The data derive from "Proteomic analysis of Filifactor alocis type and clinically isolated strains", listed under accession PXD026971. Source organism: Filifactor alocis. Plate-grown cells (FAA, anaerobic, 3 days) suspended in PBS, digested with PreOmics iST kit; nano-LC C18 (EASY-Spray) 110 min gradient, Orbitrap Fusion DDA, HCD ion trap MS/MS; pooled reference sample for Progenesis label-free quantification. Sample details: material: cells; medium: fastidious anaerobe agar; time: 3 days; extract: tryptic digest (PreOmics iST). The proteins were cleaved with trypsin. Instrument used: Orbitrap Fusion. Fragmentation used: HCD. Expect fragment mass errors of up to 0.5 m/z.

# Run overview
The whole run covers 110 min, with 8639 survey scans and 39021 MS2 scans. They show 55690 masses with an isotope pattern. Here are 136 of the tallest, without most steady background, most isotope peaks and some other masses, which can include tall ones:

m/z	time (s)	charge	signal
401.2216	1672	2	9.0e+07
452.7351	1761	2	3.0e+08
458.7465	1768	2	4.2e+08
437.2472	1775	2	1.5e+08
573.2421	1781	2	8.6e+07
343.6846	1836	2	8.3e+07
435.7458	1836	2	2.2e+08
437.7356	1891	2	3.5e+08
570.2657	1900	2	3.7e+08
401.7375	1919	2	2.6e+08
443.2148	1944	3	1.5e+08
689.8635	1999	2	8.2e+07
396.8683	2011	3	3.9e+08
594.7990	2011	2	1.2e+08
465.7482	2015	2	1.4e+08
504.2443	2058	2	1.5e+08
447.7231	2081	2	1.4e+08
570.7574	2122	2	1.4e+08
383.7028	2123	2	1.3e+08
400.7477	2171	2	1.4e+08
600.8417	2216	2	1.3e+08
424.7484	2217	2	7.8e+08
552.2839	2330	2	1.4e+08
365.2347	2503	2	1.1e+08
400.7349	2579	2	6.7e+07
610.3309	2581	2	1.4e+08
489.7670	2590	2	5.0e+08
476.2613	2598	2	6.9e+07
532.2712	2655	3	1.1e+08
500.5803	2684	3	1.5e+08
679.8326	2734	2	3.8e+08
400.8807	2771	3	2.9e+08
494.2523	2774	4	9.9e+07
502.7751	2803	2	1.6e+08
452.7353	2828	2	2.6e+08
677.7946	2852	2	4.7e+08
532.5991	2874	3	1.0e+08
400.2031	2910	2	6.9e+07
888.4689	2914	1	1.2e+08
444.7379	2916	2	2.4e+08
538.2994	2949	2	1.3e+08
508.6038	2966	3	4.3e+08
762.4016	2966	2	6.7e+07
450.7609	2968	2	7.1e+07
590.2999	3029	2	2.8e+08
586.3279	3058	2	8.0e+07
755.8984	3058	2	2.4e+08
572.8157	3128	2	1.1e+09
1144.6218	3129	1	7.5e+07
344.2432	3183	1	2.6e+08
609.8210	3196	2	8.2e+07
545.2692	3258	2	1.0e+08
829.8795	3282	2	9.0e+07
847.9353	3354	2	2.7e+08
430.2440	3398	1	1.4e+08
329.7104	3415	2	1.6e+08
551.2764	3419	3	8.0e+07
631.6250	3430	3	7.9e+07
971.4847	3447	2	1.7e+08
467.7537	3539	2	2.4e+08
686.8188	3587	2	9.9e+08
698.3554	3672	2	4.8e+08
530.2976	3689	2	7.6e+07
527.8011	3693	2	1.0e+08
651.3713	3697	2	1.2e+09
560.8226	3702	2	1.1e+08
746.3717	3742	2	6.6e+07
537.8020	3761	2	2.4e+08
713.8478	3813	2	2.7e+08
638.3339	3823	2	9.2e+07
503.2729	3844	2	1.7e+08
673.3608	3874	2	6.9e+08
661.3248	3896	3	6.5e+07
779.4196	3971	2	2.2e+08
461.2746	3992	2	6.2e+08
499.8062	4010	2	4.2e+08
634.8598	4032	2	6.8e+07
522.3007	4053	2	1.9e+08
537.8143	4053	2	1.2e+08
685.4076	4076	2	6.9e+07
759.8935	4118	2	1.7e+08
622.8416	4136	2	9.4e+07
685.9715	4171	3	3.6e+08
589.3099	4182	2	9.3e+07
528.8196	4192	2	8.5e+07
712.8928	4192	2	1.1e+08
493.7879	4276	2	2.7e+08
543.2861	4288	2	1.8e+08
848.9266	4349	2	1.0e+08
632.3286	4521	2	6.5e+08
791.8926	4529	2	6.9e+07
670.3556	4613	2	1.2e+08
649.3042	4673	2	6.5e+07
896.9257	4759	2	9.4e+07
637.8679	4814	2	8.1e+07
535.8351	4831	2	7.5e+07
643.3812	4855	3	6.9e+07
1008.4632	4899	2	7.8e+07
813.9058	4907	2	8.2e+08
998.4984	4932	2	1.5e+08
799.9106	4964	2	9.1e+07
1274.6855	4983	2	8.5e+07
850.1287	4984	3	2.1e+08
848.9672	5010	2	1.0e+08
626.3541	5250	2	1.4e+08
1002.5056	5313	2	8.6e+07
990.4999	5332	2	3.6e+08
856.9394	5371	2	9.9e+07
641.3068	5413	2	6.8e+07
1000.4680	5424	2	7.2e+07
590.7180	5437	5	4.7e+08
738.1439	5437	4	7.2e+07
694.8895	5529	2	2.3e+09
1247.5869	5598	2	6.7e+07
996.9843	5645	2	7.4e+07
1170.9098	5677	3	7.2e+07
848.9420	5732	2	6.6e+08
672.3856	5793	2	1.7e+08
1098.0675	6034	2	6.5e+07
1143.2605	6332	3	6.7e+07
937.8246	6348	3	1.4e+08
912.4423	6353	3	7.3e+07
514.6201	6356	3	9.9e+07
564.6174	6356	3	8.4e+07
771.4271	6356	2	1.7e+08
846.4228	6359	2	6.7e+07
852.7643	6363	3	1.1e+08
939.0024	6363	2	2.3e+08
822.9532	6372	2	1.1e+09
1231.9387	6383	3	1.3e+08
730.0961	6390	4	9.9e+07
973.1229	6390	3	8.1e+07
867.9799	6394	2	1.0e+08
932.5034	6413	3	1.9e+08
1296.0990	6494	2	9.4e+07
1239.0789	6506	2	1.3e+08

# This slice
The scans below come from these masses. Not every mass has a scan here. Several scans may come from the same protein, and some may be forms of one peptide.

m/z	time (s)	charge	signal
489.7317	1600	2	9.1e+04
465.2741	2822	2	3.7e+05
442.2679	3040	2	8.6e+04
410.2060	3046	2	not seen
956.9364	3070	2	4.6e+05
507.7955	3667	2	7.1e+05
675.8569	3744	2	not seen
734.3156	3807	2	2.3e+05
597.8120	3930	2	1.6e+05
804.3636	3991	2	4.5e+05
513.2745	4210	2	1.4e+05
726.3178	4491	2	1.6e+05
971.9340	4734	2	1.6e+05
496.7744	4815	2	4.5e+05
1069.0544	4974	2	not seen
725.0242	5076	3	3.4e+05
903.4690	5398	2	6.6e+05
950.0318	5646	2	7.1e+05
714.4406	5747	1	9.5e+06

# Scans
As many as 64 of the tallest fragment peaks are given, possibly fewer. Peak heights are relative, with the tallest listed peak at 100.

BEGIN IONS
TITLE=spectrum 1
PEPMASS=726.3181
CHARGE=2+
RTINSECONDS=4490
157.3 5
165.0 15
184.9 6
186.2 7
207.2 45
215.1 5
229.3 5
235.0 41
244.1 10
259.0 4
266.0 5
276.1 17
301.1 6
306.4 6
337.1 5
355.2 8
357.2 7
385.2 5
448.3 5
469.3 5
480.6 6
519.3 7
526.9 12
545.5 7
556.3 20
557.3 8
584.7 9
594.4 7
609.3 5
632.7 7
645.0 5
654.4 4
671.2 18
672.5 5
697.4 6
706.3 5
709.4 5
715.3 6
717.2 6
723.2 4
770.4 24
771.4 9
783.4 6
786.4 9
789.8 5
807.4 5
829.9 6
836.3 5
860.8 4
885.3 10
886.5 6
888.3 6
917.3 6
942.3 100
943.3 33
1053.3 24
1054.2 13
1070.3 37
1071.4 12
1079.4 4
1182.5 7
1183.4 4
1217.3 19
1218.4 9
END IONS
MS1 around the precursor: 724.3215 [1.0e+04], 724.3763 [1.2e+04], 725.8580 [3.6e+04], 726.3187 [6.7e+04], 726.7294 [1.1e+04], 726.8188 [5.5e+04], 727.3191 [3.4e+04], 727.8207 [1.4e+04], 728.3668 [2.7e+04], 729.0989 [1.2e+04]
Fragment annotation: 469.3 y3, 556.3 y4, 671.2 y5, 770.4 y6, 885.3 y7, 942.3 y8, 1070.3 y9, 1217.3 y10, 609.3 y10(2+), 235.0 b2, 1053.3 y9-NH3, 526.9 y9-H2O(2+), 207.2 a2, 717.2 precursor-H2O(2+), 557.3 y4 isotope, 771.4 y6 isotope, 886.5 y7 isotope, 943.3 y8 isotope, 1054.2 y9-NH3 isotope, 1071.4 y9 isotope, 1218.4 y10 isotope
Possible sequences:
1. SFFQGDVDSYMR [99%]

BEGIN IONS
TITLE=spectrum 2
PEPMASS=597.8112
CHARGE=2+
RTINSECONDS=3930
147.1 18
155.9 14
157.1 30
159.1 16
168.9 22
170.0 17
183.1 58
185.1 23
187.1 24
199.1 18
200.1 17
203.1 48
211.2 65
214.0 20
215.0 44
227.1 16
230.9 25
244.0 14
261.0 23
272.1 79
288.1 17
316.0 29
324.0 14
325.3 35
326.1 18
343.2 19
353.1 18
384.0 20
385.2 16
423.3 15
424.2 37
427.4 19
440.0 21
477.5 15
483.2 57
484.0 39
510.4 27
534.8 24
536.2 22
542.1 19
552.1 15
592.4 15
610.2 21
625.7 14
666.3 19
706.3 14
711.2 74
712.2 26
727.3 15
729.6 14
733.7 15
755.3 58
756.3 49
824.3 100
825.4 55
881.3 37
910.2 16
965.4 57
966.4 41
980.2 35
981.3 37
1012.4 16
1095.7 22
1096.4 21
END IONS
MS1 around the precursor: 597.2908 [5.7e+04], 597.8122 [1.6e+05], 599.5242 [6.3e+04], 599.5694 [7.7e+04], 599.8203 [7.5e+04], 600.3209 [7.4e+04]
Fragment annotation: 147.1 y1, 261.0 y2, 424.2 y3, 610.2 y4, 711.2 y5, 824.3 y6, 980.2 y8, 1095.7 y9, 215.0 b2, 272.1 b3, 353.1 b4-H2O, 187.1 a2, 343.2 a4, 244.0 a3 or y2-NH3, 159.1 imm W, 712.2 y5 isotope, 825.4 y6 isotope
Possible sequences:
1. VDGVITWYNK [99%]

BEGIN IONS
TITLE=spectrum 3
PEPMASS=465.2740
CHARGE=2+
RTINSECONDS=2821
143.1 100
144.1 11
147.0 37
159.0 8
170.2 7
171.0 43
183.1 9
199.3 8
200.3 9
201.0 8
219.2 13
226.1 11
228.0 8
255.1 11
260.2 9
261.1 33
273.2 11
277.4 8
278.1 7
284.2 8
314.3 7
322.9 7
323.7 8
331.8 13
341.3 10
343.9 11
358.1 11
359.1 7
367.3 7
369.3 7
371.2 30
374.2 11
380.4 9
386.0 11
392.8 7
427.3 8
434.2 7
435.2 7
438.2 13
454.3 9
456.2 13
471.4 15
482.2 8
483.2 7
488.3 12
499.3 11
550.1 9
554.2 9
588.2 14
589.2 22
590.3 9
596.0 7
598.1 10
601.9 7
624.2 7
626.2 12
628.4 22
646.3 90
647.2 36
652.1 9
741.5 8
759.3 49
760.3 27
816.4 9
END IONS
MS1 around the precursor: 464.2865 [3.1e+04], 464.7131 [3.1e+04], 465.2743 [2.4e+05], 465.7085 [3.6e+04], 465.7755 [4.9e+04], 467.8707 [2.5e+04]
Fragment annotation: 147.0 y1, 261.1 y2, 374.2 y3, 488.3 y4, 589.2 y5, 646.3 y6, 323.7 y6(2+), 759.3 y7, 380.4 y7(2+), 171.0 b2, 284.2 b3, 371.2 y7-H2O(2+), 143.1 a2, 456.2 precursor-H2O(2+), 590.3 y5 isotope, 647.2 y6 isotope, 760.3 y7 isotope
Possible sequences:
1. GLLGTNINK [99%]

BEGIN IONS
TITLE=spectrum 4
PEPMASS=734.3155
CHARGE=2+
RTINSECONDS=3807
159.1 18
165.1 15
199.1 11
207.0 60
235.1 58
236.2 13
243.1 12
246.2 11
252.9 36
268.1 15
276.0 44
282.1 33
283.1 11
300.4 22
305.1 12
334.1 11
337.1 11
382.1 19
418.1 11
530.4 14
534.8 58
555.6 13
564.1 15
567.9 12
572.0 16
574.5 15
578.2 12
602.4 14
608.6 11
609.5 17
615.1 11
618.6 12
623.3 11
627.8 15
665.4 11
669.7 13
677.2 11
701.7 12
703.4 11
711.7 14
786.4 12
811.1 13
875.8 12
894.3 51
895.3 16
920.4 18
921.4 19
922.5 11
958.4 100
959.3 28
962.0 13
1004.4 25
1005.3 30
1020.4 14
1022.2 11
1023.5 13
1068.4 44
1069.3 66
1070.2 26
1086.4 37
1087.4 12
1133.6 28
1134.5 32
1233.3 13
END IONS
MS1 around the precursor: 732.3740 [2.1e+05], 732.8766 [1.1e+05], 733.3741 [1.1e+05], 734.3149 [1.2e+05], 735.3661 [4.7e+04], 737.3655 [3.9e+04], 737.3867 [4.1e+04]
Relative to scan 1, the neutral mass is about 15.99 Da heavier. The peaks in common include scan 1's b2. Moved by the same mass: scan 1's y6 to 786.4, y8 to 958.4, y9 to 1086.4.
Fragment annotation: 786.4 y6, 958.4 y8, 1086.4 y9, 235.1 b2, 382.1 b3, 534.8 y9-H2O(2+), 207.0 a2, 959.3 y8 isotope, 1087.4 y9 isotope
Possible sequences:
1. SFFQGDVDSYM(ox)R [90%]

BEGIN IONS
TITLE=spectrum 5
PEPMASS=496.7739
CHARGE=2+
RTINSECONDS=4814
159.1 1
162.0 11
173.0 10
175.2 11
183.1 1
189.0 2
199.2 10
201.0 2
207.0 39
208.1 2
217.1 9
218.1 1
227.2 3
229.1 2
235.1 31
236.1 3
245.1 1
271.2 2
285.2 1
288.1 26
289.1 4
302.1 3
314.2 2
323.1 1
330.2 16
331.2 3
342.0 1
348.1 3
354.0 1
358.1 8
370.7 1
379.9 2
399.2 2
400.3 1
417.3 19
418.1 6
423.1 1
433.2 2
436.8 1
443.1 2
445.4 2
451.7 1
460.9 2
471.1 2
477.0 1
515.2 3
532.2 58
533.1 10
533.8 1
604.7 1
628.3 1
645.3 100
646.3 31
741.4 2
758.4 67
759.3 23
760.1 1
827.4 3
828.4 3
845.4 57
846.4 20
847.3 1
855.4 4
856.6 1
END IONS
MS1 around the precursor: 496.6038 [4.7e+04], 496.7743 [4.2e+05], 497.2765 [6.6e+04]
Fragment annotation: 175.2 y1, 288.1 y2, 417.3 y3, 532.2 y4, 645.3 y5, 758.4 y6, 845.4 y7, 235.1 b2, 348.1 b3, 271.2 y2-NH3, 515.2 y4-NH3, 314.2 y5-H2O(2+), 827.4 y7-H2O, 217.1 b2-H2O, 330.2 b3-H2O, 207.0 a2, 418.1 y3 isotope, 533.1 y4 isotope, 646.3 y5 isotope, 759.3 y6 isotope, 846.4 y7 isotope
Possible sequences:
1. FSILDEIR [99%]

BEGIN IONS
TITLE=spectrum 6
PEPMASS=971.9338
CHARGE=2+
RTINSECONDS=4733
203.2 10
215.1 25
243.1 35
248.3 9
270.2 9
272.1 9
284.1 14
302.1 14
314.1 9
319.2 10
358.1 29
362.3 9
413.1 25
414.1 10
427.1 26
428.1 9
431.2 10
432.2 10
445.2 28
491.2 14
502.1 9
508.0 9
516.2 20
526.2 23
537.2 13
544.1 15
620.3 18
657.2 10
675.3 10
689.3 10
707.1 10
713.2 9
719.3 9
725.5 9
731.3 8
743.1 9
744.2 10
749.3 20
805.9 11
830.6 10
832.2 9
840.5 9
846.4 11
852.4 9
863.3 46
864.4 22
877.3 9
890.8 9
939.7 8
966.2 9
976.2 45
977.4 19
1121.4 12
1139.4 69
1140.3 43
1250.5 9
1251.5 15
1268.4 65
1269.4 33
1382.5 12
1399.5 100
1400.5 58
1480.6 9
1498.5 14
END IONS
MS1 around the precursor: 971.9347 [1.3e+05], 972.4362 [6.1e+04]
Fragment annotation: 491.2 y4, 620.3 y5, 749.3 y6, 863.3 y7, 976.2 y8, 1139.4 y9, 1268.4 y10, 1399.5 y11, 1498.5 y12, 243.1 b2, 358.1 b3, 445.2 b4, 544.1 b5, 675.3 b6, 731.3 y6-H2O, 1251.5 y10-NH3, 1480.6 y12-H2O, 427.1 b4-H2O, 526.2 b5-H2O, 657.2 b6-H2O, 215.1 a2, 516.2 a5, 428.1 b4-H2O isotope, 864.4 y7 isotope, 977.4 y8 isotope, 1140.3 y9 isotope, 1269.4 y10 isotope, 1400.5 y11 isotope
Possible sequences:
1. LEDSVMEYLNEEENTK [99%]

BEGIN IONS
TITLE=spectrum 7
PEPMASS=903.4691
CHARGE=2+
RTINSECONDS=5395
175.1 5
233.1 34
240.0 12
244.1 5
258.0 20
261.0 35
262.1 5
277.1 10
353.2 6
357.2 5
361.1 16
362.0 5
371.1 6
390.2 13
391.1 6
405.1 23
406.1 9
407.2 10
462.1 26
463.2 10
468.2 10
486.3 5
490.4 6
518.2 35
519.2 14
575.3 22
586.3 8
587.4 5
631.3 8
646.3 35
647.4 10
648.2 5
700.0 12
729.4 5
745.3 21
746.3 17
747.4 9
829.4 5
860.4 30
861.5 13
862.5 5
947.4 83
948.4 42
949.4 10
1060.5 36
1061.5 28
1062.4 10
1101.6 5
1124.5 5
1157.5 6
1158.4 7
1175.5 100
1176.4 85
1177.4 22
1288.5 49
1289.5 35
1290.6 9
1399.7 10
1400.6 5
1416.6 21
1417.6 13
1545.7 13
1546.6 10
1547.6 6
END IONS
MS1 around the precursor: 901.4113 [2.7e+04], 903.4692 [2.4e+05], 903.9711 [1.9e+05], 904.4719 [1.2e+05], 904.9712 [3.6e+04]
Fragment annotation: 175.1 y1, 361.1 y3, 462.1 y4, 575.3 y5, 646.3 y6, 745.3 y7, 860.4 y8, 947.4 y9, 1060.5 y10, 1175.5 y11, 1288.5 y12, 1416.6 y13, 1545.7 y14, 261.0 b2, 390.2 b3, 518.2 b4, 631.3 b5, 746.3 b6, 1157.5 y11-H2O, 1158.4 y11-NH3, 700.0 y13-H2O(2+), 244.1 b2-NH3, 729.4 b6-NH3, 233.1 a2, 463.2 y4 isotope, 519.2 b4 isotope, 647.4 y6 isotope, 747.4 b6 isotope, 861.5 y8 isotope, 948.4 y9 isotope, 1061.5 y10 isotope, 1176.4 y11 isotope, 1289.5 y12 isotope, 1417.6 y13 isotope, 1546.6 y14 isotope
Possible sequences:
1. IFEQIDLSDVALTGER [99%]

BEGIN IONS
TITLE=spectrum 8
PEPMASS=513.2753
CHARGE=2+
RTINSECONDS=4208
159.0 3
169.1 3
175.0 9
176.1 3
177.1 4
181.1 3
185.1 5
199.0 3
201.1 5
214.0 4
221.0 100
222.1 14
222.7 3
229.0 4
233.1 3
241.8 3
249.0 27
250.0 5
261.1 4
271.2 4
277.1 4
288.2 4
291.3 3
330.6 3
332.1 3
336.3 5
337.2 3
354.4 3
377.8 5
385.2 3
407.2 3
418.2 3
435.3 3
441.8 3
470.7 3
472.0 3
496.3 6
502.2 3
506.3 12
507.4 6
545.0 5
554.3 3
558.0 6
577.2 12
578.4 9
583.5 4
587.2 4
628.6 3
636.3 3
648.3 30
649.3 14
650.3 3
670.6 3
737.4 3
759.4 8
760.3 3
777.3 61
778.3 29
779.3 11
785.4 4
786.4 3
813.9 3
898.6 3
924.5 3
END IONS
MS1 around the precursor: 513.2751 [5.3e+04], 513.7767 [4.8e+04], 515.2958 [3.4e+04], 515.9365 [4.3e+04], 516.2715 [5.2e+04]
Fragment annotation: 175.0 y1, 288.2 y2, 435.3 y3, 506.3 y4, 577.2 y5, 648.3 y6, 777.3 y7, 249.0 b2, 418.2 y3-NH3, 759.4 y7-H2O, 502.2 b5-H2O, 221.0 a2, 649.3 y6 isotope, 778.3 y7 isotope
Possible sequences:
1. TFEAAAFLR [99%]

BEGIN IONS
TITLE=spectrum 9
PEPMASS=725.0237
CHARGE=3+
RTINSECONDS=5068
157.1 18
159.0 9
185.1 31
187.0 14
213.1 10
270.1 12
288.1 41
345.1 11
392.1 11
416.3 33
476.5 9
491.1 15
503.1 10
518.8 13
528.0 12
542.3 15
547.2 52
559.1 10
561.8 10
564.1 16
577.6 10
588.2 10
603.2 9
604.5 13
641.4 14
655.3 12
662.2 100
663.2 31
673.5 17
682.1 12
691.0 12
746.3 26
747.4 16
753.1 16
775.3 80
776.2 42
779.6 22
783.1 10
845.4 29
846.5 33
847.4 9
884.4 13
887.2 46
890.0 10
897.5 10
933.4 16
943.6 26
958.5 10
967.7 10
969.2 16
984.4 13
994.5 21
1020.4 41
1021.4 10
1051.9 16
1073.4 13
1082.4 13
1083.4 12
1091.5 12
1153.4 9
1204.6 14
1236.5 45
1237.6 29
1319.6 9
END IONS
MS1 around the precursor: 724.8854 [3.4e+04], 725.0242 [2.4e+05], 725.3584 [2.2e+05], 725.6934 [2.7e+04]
Fragment annotation: 345.1 y3, 416.3 y4, 547.2 y5, 662.2 y6, 775.3 y7, 846.5 y8, 933.4 y9, 1020.4 y10, 1091.5 y11, 1204.6 y12, 1319.6 y13, 779.6 y15(2+), 887.2 y17(2+), 943.6 y18(2+), 994.5 y19(2+), 187.0 b2, 288.1 b3, 969.2 b9, 1082.4 b10, 542.3 b10(2+), 1153.4 b11, 157.1 y1-H2O, 270.1 b3-H2O, 655.3 b13-H2O(2+), 159.0 a2, 588.2 a6, 663.2 y6 isotope, 776.2 y7 isotope, 847.4 y8 isotope, 1021.4 y10 isotope
Possible sequences:
1. ADTISQTHDIASSALDMALGR [99%]

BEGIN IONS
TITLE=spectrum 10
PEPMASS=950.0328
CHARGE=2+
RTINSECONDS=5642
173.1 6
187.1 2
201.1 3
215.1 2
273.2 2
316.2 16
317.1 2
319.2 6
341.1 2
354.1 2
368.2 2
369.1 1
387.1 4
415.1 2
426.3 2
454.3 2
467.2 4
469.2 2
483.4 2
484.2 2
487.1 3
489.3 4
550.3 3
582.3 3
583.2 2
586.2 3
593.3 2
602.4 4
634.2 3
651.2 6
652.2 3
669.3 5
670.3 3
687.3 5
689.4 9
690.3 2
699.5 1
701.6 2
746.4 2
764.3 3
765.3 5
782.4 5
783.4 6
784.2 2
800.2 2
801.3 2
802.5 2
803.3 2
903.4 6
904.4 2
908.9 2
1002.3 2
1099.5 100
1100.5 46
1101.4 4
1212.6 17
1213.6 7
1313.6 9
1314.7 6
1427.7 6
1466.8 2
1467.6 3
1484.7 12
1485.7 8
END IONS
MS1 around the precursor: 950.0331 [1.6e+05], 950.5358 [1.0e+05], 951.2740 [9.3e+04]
Fragment annotation: 319.2 y3, 489.3 y5, 602.4 y6, 689.4 y7, 802.5 y8, 903.4 y9, 1099.5 y11, 550.3 y11(2+), 1212.6 y12, 1313.6 y13, 1427.7 y14, 1484.7 y15, 201.1 b2, 316.2 b3, 586.2 b6, 687.3 b7, 800.2 b8, 1467.6 b15, 215.1 y2-NH3, 454.3 b5-H2O, 669.3 b7-H2O, 782.4 b8-H2O, 783.4 b8-NH3, 173.1 a2, 387.1 a4, 690.3 y7 isotope, 784.2 b8-NH3 isotope, 904.4 y9 isotope, 1100.5 y11 isotope, 1213.6 y12 isotope, 1314.7 y13 isotope, 1485.7 y15 isotope
Possible sequences:
1. SIDVGNTLPVTLSLGISGR [99%]

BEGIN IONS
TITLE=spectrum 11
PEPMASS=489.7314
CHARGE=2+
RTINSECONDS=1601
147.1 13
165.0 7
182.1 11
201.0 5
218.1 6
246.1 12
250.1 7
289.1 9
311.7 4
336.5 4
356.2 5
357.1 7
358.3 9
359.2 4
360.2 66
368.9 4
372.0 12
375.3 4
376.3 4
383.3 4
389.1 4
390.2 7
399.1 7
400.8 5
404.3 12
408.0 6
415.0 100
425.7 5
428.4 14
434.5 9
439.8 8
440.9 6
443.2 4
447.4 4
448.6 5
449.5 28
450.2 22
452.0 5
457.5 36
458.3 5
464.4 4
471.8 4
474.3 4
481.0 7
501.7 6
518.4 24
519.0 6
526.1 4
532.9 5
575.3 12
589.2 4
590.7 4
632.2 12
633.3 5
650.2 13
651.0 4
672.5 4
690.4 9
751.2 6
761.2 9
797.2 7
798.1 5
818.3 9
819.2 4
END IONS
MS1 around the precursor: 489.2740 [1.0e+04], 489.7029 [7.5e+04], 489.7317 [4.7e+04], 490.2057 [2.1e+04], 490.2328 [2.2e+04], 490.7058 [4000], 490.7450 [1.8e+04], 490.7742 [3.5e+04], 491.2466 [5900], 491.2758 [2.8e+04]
Fragment annotation: 147.1 y1, 246.1 y2, 375.3 y3, 474.3 y4, 575.3 y5, 690.4 y6, 761.2 y7, 818.3 y8, 218.1 b2, 289.1 b3, 358.3 y3-NH3, 819.2 y8 isotope
Possible sequences:
1. C(cam)GADTVEVK [99%]

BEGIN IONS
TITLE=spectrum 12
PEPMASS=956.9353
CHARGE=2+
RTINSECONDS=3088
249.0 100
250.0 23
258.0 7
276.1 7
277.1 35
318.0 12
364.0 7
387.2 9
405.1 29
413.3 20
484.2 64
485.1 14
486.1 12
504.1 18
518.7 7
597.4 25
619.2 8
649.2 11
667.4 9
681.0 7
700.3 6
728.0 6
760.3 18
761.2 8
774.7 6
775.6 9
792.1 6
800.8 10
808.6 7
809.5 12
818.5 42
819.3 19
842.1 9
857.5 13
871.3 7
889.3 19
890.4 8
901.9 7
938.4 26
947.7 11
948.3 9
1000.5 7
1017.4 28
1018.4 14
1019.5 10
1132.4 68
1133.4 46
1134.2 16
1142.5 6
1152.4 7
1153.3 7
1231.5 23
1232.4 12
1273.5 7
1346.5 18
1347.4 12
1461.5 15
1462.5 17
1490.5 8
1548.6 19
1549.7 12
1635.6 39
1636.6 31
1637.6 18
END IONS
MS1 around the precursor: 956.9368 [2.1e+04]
Fragment annotation: no assignments
Possible sequences: none found

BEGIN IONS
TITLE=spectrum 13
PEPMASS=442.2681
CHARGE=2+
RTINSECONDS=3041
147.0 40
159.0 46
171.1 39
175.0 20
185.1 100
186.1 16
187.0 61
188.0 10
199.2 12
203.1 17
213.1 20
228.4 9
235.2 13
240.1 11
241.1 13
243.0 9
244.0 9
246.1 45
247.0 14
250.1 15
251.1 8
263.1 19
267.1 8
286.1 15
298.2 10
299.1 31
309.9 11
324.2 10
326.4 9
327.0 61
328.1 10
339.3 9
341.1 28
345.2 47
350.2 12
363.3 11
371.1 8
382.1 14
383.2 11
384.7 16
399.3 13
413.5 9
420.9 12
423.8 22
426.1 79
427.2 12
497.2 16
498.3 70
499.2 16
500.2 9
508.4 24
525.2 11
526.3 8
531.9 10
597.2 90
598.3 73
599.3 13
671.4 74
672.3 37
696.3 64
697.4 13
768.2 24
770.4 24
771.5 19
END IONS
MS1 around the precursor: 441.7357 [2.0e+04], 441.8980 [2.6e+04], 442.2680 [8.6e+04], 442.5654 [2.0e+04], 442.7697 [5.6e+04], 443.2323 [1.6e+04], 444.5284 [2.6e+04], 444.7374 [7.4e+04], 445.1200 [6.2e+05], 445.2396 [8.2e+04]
Fragment annotation: 147.0 y1, 246.1 y2, 345.2 y3, 671.4 y5, 770.4 y6, 213.1 b2, 185.1 a2, 672.3 y5 isotope
Possible sequences:
1. IVYYVVK [95%]

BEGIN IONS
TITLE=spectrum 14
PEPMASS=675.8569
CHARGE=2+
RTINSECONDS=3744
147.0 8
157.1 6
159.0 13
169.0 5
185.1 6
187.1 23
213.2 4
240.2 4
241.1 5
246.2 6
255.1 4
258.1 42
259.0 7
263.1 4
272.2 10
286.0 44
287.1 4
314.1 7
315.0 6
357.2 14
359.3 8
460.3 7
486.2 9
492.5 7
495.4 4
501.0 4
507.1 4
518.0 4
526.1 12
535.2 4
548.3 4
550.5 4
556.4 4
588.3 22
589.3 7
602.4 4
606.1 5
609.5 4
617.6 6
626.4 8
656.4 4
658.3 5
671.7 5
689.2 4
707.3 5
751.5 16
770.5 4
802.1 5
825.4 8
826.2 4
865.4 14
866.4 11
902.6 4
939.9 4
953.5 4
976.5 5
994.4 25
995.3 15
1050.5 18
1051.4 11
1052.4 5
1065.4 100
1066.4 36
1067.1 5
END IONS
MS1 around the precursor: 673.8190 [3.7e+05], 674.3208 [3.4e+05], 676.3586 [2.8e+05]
Fragment annotation: 147.0 y1, 246.2 y2, 359.3 y3, 460.3 y4, 588.3 y6, 751.5 y7, 865.4 y8, 994.4 y9, 1065.4 y10, 626.4 y11(2+), 286.0 b2, 357.2 b3, 486.2 b4, 976.5 y9-H2O, 258.1 a2, 159.0 imm W, 589.3 y6 isotope, 995.3 y9 isotope, 1066.4 y10 isotope
Possible sequences:
1. VWAENYGATIVK [99%]

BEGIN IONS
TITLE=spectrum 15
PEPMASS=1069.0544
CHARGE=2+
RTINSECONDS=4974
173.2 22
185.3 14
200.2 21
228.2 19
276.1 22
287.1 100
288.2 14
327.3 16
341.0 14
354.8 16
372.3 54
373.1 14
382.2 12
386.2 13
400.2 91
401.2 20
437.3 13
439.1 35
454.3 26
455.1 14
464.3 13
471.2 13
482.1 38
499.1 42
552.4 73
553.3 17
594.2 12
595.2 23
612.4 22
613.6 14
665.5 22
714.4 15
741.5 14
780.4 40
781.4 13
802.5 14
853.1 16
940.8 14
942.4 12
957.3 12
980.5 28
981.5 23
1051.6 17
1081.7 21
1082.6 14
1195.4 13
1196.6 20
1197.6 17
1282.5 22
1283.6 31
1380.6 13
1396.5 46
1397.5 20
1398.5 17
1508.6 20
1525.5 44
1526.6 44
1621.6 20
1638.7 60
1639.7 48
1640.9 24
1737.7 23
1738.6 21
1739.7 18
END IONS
Fragment annotation: 276.1 y2, 439.1 y3, 552.4 y4, 665.5 y5, 780.4 y6, 980.5 y8, 1081.7 y9, 1195.4 y10, 1282.5 y11, 1396.5 y12, 1525.5 y13, 1638.7 y14, 1737.7 y15, 173.2 b2, 287.1 b3, 400.2 b4, 499.1 b5, 612.4 b6, 741.5 b7, 942.4 b9, 1508.6 y13-NH3, 382.2 b4-H2O, 482.1 b5-NH3, 594.2 b6-H2O, 595.2 b6-NH3, 372.3 a4, 471.2 a5, 401.2 b4 isotope, 553.3 y4 isotope, 781.4 y6 isotope, 1082.6 y9 isotope, 1397.5 y12 isotope, 1526.6 y13 isotope, 1639.7 y14 isotope, 1738.6 y15 isotope
Possible sequences:
1. TANIVLENSNTSIDILYEK [99%]

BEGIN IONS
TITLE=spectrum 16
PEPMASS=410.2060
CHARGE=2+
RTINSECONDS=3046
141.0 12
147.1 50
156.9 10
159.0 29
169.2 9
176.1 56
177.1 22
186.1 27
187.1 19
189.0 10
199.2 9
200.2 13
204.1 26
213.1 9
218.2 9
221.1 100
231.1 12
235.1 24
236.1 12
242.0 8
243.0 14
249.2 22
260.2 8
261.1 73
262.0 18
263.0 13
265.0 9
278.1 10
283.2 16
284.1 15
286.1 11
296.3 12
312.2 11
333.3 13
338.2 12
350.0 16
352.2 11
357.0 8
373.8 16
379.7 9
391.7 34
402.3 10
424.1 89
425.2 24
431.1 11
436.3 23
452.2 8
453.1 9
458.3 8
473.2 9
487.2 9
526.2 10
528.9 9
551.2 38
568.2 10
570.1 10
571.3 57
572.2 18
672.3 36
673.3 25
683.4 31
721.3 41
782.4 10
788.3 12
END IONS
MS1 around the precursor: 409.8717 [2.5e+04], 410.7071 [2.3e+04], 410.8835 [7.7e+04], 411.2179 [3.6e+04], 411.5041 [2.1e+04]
Fragment annotation: 147.1 y1, 204.1 y2, 261.1 y3, 424.1 y4, 571.3 y5, 286.1 y5(2+), 672.3 y6, 249.2 b2, 186.1 y2-H2O, 231.1 b2-H2O, 221.1 a2, 425.2 y4 isotope, 572.2 y5 isotope
Possible sequences:
1. FTFYGGK [99%]

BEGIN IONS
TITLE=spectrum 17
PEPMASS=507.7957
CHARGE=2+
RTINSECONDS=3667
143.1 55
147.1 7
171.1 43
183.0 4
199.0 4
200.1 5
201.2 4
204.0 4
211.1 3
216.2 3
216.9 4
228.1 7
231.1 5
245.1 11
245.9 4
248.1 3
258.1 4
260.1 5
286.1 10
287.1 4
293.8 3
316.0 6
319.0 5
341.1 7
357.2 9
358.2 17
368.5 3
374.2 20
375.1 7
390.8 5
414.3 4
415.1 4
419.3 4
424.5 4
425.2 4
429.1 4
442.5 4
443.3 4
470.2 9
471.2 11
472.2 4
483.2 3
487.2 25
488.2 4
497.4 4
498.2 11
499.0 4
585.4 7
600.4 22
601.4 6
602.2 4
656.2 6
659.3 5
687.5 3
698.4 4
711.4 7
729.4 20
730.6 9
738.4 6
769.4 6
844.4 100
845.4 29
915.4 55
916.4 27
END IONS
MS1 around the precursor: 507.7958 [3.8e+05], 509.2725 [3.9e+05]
Fragment annotation: 147.1 y1, 260.1 y2, 374.2 y3, 487.2 y4, 600.4 y5, 729.4 y6, 844.4 y7, 915.4 y8, 171.1 b2, 286.1 b3, 415.1 b4, 357.2 y3-NH3, 470.2 y4-NH3, 711.4 y6-H2O, 738.4 b7-NH3, 143.1 a2, 258.1 a3, 375.1 y3 isotope, 488.2 y4 isotope, 601.4 y5 isotope, 730.6 y6 isotope, 845.4 y7 isotope, 916.4 y8 isotope
Possible sequences:
1. VADELLNIK [99%]

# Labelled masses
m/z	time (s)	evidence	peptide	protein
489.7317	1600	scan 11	C(cam)GADTVEVK	Cyclic-di-AMP phosphodiesterase (E8RK94)
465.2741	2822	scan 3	GLLGTNINK	Cyclic-di-AMP phosphodiesterase (E8RK94)
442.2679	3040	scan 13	IVYYVVK	Cyclic-di-AMP phosphodiesterase (E8RK94)
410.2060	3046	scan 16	FTFYGGK	Cyclic-di-AMP phosphodiesterase (E8RK94)
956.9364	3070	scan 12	unknown	-
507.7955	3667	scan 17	VADELLNIK	Cyclic-di-AMP phosphodiesterase (E8RK94)
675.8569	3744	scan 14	VWAENYGATIVK	Cyclic-di-AMP phosphodiesterase (E8RK94)
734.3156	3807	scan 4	SFFQGDVDSYM(ox)R	Cyclic-di-AMP phosphodiesterase (E8RK94)
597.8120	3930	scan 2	VDGVITWYNK	Cyclic-di-AMP phosphodiesterase (E8RK94)
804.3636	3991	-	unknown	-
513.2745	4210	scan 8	TFEAAAFLR	Cyclic-di-AMP phosphodiesterase (E8RK94)
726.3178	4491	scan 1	SFFQGDVDSYMR	Cyclic-di-AMP phosphodiesterase (E8RK94)
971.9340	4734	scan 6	LEDSVMEYLNEEENTK	Cyclic-di-AMP phosphodiesterase (E8RK94)
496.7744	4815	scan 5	FSILDEIR	Cyclic-di-AMP phosphodiesterase (E8RK94)
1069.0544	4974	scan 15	TANIVLENSNTSIDILYEK	Cyclic-di-AMP phosphodiesterase (E8RK94)
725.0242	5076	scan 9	ADTISQTHDIASSALDMALGR	Cyclic-di-AMP phosphodiesterase (E8RK94)
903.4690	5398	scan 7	IFEQIDLSDVALTGER	Cyclic-di-AMP phosphodiesterase (E8RK94)
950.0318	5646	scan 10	SIDVGNTLPVTLSLGISGR	Cyclic-di-AMP phosphodiesterase (E8RK94)
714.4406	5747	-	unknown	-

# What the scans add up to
- Scans 1, 2, 3, 4, 5, 6, 7, 8, 9, 10, 11, 13, 14, 15, 16 and 17: 15 peptides of Cyclic-di-AMP phosphodiesterase (HMPREF0389_01693, E8RK94). These scans cover residues 86-95, 105-129, 143-149, 215-226, 249-296, 309-315, 373-391, 515-523, 525-545, 579-587 and 647-662 of its 662 residues.